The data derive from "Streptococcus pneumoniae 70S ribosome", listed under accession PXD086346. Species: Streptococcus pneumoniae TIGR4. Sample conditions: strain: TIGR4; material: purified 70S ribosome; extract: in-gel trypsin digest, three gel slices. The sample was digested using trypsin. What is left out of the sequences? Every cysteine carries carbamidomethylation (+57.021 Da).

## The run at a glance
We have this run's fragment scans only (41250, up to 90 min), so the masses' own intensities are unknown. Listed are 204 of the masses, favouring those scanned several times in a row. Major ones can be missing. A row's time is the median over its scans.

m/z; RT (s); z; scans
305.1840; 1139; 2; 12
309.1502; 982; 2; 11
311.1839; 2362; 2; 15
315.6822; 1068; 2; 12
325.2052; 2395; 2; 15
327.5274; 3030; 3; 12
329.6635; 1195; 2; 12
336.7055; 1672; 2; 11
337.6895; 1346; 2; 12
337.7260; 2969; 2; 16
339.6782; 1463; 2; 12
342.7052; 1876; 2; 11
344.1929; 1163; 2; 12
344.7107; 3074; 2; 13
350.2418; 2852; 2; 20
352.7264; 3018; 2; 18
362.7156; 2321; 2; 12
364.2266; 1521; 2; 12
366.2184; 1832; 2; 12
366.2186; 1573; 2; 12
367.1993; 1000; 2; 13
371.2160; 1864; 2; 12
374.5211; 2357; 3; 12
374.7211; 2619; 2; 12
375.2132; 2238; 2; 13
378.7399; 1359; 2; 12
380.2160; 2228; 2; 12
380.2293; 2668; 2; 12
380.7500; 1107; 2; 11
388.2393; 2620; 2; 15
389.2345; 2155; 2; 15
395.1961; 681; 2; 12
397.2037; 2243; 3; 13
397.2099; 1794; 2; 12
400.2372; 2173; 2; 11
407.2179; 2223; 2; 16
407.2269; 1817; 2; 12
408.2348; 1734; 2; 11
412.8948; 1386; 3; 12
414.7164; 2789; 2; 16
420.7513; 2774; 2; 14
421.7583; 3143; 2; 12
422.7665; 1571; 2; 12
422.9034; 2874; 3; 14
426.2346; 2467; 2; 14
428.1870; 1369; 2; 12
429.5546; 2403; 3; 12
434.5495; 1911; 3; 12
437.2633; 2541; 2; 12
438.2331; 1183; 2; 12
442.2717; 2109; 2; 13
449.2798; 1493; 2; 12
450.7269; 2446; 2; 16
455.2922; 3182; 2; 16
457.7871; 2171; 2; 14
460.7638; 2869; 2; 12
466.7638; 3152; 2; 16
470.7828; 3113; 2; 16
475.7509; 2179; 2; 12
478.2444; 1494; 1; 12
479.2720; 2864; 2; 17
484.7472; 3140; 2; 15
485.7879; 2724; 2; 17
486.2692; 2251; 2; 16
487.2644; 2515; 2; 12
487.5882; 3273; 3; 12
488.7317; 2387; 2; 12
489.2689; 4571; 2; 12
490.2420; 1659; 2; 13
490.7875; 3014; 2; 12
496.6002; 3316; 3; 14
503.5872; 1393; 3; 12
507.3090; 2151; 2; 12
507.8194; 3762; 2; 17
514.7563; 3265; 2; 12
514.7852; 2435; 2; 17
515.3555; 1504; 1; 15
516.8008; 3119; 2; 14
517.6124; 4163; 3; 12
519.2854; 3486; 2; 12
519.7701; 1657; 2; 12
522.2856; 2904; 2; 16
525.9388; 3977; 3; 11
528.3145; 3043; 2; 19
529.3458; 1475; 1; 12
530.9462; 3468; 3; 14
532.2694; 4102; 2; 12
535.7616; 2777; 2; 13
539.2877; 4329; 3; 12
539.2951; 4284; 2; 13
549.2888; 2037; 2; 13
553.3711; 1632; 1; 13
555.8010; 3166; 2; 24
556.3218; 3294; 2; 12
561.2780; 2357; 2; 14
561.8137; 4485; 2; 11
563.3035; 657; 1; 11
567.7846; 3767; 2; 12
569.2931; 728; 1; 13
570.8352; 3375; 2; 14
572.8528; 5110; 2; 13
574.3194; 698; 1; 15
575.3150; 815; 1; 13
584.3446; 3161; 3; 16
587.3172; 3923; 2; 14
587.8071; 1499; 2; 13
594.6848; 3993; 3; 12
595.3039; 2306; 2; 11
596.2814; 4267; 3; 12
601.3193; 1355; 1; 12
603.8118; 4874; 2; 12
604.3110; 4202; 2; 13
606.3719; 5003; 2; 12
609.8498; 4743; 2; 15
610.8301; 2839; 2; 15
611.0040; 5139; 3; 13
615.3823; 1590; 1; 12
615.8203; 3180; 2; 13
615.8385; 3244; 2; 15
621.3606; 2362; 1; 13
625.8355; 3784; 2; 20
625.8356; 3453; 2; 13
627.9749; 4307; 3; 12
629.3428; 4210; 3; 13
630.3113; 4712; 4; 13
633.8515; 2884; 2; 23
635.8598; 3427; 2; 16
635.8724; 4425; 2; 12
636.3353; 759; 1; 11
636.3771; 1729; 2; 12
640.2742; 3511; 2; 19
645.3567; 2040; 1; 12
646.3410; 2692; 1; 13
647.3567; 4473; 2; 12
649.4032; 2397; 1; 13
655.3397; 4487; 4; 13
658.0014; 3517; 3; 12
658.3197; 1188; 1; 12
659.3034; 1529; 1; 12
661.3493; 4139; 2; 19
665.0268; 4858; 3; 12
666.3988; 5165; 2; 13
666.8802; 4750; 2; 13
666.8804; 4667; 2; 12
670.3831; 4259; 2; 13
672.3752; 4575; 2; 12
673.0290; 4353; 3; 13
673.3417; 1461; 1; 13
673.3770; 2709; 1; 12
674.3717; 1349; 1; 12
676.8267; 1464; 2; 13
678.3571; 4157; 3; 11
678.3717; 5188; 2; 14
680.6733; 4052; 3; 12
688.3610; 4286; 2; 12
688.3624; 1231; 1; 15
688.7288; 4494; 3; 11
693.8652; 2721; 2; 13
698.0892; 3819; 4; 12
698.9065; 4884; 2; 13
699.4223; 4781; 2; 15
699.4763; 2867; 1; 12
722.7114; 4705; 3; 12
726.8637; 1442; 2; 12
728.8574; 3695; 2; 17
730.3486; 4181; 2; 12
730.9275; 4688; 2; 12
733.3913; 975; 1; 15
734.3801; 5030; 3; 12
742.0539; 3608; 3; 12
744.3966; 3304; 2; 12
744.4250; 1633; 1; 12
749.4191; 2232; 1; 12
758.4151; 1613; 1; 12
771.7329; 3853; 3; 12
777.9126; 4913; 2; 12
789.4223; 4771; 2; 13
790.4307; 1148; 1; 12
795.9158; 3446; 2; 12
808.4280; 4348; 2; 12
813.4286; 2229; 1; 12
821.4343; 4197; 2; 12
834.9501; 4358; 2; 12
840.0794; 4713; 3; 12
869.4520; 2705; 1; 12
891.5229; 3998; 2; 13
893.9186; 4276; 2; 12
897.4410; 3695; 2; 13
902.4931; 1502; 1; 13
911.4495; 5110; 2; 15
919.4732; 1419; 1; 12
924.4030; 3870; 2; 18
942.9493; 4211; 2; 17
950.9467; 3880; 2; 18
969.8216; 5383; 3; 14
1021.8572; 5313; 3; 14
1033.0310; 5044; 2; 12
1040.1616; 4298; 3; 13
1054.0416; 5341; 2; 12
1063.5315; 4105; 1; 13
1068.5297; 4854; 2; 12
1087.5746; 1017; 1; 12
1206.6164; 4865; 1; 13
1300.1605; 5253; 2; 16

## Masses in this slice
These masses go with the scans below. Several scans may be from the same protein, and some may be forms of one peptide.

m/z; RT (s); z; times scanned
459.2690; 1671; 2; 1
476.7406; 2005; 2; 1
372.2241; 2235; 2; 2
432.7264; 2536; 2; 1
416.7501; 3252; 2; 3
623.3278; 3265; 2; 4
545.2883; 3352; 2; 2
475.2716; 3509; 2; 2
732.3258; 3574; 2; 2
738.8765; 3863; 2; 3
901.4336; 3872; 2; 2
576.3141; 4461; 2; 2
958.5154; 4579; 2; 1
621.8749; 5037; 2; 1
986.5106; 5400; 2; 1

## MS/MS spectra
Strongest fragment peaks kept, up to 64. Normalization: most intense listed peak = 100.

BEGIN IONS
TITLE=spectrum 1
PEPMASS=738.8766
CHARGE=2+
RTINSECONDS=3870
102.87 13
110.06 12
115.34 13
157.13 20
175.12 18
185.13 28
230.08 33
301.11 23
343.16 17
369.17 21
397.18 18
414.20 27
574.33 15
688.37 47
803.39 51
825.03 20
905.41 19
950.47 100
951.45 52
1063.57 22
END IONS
Annotation: 157.13 = a2; 175.12 = y1; 185.13 = b2; 230.08 = int ND; 301.11 = int AND; 343.16 = int NDL; 414.20 = b4; 574.33 = y5; 688.37 = y6; 803.39 = y7; 950.47 = y8; 1063.57 = y9
Likeliest peptide: LANDLFDNNLTAR
Confidence in the match: firm, 99%
From: Nucleoid-associated bacterial family protein (SP_1025, A0A0H2UPT0)

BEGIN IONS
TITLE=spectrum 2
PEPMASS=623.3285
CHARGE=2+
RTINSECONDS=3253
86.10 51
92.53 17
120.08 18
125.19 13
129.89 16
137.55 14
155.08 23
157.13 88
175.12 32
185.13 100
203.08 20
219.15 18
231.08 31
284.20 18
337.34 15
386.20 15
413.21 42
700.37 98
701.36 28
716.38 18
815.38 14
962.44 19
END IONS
Annotation: 86.10 = immonium L/I; 120.08 = immonium F; 157.13 = a2; 185.13 = b2; 284.20 = b3; 386.20 = y3-H2O; 700.37 = y6; 815.38 = y7; 962.44 = y8
Likeliest peptide: ALVFDPQAQEK
Confidence in the match: good, 90%
From: Putative competence-damage inducible protein (cinA, P54184)

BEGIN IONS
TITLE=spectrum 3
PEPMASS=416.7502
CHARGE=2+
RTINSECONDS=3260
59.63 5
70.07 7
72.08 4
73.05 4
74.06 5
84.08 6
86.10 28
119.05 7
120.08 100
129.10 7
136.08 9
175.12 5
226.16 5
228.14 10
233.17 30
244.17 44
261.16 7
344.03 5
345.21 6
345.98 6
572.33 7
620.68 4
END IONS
Annotation: 70.07 = immonium P; 84.08 = immonium K-NH3; 86.10 = immonium L/I; 120.08 = immonium F; 129.10 = y1-H2O; 226.16 = y2-H2O; 228.14 = int LN; 233.17 = a2; 244.17 = y2; 261.16 = b2; 345.21 = y3
Likeliest peptide: FLNITPK
Confidence in the match: fair, 80%
From: Nucleoid-associated bacterial family protein (SP_1025, A0A0H2UPT0), if the peptide is right

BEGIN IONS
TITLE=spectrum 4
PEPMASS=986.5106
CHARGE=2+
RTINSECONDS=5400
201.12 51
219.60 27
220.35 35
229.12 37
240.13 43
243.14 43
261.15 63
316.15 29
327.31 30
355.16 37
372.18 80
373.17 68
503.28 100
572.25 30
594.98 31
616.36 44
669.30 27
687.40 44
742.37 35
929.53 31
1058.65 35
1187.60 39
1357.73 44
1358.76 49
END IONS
Annotation: 201.12 = int SL; 229.12 = int LD; 240.13 = b3-H2O; 261.15 = y2; 316.15 = int SLD; 355.16 = b4-H2O; 372.18 = y3-H2O; 373.17 = b4; 503.28 = y4; 616.36 = y5; 687.40 = y6; 929.53 = y8; 1187.60 = y10; 1357.73 = y12
Likeliest peptide: GSLDLEGLEEEIAILENK
Confidence in the match: good, 90%
From: Peptide chain release factor 2 (prfB, Q2MGI2)

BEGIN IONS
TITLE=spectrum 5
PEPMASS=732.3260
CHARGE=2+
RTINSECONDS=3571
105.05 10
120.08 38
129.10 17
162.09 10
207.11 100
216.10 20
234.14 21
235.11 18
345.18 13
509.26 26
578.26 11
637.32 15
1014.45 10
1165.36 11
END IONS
Annotation: 120.08 = immonium F; 207.11 = a2; 216.10 = int NT; 234.14 = y2; 235.11 = b2; 509.26 = y4; 637.32 = y5; 1014.45 = y8
Likeliest peptide: SFNTDDFQFQSK
Confidence in the match: good, 90%
From: Nucleoid-associated bacterial family protein (SP_1025, A0A0H2UPT0)

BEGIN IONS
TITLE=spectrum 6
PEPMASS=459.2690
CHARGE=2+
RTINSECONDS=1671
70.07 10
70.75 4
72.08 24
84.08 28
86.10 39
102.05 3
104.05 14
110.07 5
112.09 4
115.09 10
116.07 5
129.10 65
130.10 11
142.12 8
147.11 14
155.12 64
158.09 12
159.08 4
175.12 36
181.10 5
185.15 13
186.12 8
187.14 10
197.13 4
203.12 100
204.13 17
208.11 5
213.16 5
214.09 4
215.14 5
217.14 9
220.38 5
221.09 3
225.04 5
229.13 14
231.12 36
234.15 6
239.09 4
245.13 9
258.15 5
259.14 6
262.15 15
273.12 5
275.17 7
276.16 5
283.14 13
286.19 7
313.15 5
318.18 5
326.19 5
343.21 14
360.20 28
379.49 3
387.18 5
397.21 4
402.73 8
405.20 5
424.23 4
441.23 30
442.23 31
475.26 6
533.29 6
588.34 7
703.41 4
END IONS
Annotation: 84.08 = immonium K-NH3; 86.10 = immonium L/I; 102.05 = immonium E; 129.10 = y1-H2O; 147.11 = y1; 187.14 = a2; 197.13 = b2-H2O; 215.14 = b2; 258.15 = y2-H2O; 276.16 = y2; 387.18 = y3-H2O; 402.73 = y7++; 405.20 = y3; 533.29 = y4; 703.41 = y6
Likeliest peptide: LTGIKEEK
Confidence in the match: fair, 80%
From: Large-conductance mechanosensitive channel (mscL, A0A0H2UPY7), if the peptide is right

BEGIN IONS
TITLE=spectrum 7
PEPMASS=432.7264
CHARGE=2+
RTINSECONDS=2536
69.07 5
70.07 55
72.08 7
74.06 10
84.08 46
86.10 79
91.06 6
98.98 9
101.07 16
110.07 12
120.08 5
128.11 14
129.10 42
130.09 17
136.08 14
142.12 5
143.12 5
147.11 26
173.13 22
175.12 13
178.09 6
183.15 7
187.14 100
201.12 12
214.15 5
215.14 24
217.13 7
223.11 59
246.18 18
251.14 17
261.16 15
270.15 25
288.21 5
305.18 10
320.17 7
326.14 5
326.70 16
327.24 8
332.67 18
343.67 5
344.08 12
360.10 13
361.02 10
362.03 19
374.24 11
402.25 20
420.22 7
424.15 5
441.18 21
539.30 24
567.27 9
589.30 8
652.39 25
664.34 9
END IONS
Annotation: 70.07 = immonium P; 86.10 = immonium L/I; 120.08 = immonium F; 129.10 = y1-H2O; 130.09 = y1-NH3; 147.11 = y1; 173.13 = a2; 201.12 = b2; 305.18 = y3; 332.67 = y6++; 420.22 = y4; 567.27 = y5; 664.34 = y6
Likeliest peptide: ISPFDSAK
Confidence in the match: fair, 80%
From: Peptide chain release factor 2 (prfB, Q2MGI2), if the peptide is right

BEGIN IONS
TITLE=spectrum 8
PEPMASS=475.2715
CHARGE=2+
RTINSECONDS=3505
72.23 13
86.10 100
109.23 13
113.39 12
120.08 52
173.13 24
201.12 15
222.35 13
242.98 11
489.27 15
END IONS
Annotation: 86.10 = immonium L/I; 120.08 = immonium F; 173.13 = a2; 201.12 = b2; 489.27 = y4
Likeliest peptide: LSFIDQVK
Confidence in the match: good, 90%
From: Nucleoid-associated bacterial family protein (SP_1025, A0A0H2UPT0)

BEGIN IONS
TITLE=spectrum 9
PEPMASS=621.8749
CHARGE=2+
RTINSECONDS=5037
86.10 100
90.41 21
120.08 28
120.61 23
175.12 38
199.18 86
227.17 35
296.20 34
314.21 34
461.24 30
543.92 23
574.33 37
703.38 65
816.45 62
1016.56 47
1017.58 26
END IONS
Annotation: 86.10 = immonium L/I; 175.12 = y1; 199.18 = a2; 227.17 = b2; 296.20 = b3-H2O; 314.21 = b3; 461.24 = y4; 574.33 = y5; 703.38 = y6; 816.45 = y7; 1016.56 = y9
Likeliest peptide: LLSLLEIASQR
Confidence in the match: firm, 99%
From: Putative competence-damage inducible protein (cinA, P54184)

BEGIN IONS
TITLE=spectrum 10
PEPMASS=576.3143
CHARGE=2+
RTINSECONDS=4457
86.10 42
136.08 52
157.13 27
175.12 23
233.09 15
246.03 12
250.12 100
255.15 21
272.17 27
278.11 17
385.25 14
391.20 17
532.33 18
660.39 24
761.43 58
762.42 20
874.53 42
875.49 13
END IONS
Annotation: 86.10 = immonium L/I; 136.08 = immonium Y; 175.12 = y1; 250.12 = a2; 255.15 = y2-NH3; 272.17 = y2; 278.11 = b2; 385.25 = y3; 391.20 = b3; 532.33 = y4; 660.39 = y5; 761.43 = y6
Likeliest peptide: NYLTQFIPR
Confidence in the match: firm, 99%
From: Membrane protein (SP_1505, A0A0H2UQZ2)

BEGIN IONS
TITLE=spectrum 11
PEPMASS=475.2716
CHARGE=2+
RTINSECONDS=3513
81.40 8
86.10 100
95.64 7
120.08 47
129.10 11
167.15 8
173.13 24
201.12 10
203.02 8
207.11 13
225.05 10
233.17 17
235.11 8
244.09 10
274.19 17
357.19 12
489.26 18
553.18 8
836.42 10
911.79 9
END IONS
Annotation: 86.10 = immonium L/I; 120.08 = immonium F; 129.10 = y1-H2O; 173.13 = a2; 201.12 = b2; 244.09 = int DQ; 489.26 = y4
Likeliest peptide: LSFIDQVK
Confidence in the match: good, 90%
From: Nucleoid-associated bacterial family protein (SP_1025, A0A0H2UPT0)

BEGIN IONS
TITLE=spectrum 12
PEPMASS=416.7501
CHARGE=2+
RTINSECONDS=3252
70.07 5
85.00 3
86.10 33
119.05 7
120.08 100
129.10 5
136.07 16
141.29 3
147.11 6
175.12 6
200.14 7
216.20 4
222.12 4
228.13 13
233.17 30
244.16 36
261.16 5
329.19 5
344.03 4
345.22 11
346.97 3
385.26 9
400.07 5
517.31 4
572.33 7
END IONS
Annotation: 70.07 = immonium P; 86.10 = immonium L/I; 120.08 = immonium F; 129.10 = y1-H2O; 147.11 = y1; 200.14 = int LN-CO; 228.13 = int LN; 233.17 = a2; 244.16 = y2; 261.16 = b2; 345.22 = y3; 572.33 = y5
Likeliest peptide: FLNITPK
Confidence in the match: good, 90%
From: Nucleoid-associated bacterial family protein (SP_1025, A0A0H2UPT0)

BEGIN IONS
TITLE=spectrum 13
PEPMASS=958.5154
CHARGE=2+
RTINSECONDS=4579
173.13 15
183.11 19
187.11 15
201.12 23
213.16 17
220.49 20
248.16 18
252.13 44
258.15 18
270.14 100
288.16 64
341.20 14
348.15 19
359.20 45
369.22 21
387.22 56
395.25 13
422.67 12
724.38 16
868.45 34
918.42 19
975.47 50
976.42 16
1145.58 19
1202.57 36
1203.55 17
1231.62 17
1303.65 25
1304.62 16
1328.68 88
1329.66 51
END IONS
Annotation: 173.13 = int SL-CO; 183.11 = int SL-H2O; 201.12 = int SL; 248.16 = y2; 270.14 = b3-H2O; 288.16 = b3; 369.22 = b4-H2O; 387.22 = b4; 975.47 = y9; 1145.58 = y11; 1202.57 = y12; 1303.65 = y13
Likeliest peptide: SSLVILTGGLGPTEDDLTK
Confidence in the match: good, 90%
From: Putative competence-damage inducible protein (cinA, P54184)

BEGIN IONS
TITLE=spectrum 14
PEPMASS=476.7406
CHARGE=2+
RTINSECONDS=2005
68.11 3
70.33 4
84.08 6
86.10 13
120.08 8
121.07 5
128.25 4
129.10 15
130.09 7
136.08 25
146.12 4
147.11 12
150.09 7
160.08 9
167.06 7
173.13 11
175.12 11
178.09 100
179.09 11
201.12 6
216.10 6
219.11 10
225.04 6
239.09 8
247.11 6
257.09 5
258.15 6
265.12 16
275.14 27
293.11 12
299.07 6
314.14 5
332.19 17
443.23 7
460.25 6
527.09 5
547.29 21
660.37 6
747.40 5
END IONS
Annotation: nothing assigned
Likeliest peptide: no reliable match

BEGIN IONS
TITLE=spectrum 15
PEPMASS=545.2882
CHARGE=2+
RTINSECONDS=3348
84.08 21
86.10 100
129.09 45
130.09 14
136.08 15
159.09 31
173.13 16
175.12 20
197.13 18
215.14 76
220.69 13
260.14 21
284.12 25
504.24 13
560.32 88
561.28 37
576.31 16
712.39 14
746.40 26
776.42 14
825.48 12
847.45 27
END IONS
Annotation: 86.10 = immonium L/I; 159.09 = immonium W; 175.12 = y1; 215.14 = a2; 560.32 = y5; 746.40 = y6; 847.45 = y7
Likeliest peptide: EITWGSQIR
Confidence in the match: firm, 99%
From: Peptide chain release factor 2 (prfB, Q2MGI2)

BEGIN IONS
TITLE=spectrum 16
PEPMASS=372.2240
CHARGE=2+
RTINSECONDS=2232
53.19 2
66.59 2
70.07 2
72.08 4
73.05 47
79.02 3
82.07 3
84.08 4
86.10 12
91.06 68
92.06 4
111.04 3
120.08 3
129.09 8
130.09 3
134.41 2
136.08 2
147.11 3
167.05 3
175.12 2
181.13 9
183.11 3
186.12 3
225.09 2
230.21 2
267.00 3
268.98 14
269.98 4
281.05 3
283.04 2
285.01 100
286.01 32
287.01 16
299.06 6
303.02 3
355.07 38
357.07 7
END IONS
Annotation: nothing assigned
Likeliest peptide: unassigned

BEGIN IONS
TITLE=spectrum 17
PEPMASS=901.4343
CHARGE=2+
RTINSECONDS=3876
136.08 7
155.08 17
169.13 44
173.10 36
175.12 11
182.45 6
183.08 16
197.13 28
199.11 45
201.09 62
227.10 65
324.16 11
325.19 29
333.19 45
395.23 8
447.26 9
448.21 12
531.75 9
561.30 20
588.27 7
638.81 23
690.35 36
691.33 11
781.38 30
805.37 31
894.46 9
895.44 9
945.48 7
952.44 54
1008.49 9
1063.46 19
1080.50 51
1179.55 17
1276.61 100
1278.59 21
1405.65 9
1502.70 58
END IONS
Annotation: 169.13 = int VP-CO; 175.12 = y1; 183.08 = b2-H2O; 197.13 = int VP; 199.11 = int PE-CO; 201.09 = b2; 227.10 = int PE; 324.16 = int PEP; 325.19 = int PVQ; 333.19 = y3; 448.21 = y4; 531.75 = y9-H2O++; 561.30 = y5; 638.81 = y11++; 690.35 = y6; 805.37 = y7; 952.44 = y8; 1063.46 = y9-NH3; 1080.50 = y9; 1179.55 = y10; 1276.61 = y11; 1405.65 = y12; 1502.70 = y13
Likeliest peptide: EAVPEPVQFDEIDASR
Confidence in the match: firm, 99%
From: Nucleoid-associated bacterial family protein (SP_1025, A0A0H2UPT0)

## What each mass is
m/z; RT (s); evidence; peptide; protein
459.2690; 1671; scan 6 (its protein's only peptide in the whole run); LTGIKEEK (uncertain); mscL, if the peptide is right (rests on one peptide)
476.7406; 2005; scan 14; not assigned; -
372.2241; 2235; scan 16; not assigned; -
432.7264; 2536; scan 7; ISPFDSAK (uncertain); prfB, if the peptide is right
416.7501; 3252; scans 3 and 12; FLNITPK; Nucleoid-associated bacterial family protein (A0A0H2UPT0)
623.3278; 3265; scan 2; ALVFDPQAQEK; cinA
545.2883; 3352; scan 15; EITWGSQIR; prfB
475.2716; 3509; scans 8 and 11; LSFIDQVK; Nucleoid-associated bacterial family protein (A0A0H2UPT0)
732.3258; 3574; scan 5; SFNTDDFQFQSK; Nucleoid-associated bacterial family protein (A0A0H2UPT0)
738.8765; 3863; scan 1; LANDLFDNNLTAR; Nucleoid-associated bacterial family protein (A0A0H2UPT0)
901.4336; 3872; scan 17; EAVPEPVQFDEIDASR; Nucleoid-associated bacterial family protein (A0A0H2UPT0)
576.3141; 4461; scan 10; NYLTQFIPR; Membrane protein (A0A0H2UQZ2)
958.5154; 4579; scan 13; SSLVILTGGLGPTEDDLTK; cinA
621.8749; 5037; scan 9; LLSLLEIASQR; cinA
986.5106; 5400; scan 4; GSLDLEGLEEEIAILENK; prfB

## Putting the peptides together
- Scans 1, 5, 8, 11, 12 and 17: 5 peptides of Nucleoid-associated bacterial family protein (SP_1025, A0A0H2UPT0). These scans cover residues 37-43, 214-225 and 245-281 of its 335 residues. Scan 3 may belong here too.
- Scans 2, 9 and 13: 3 peptides of Putative competence-damage inducible protein (cinA, P54184). These scans cover residues 49-78 and 88-98 of its 418 residues.
- Scans 4 and 15: 2 peptides of Peptide chain release factor 2 (prfB, Q2MGI2). These scans cover residues 22-39 and 313-321 of its 364 residues. Scan 7 may belong here too.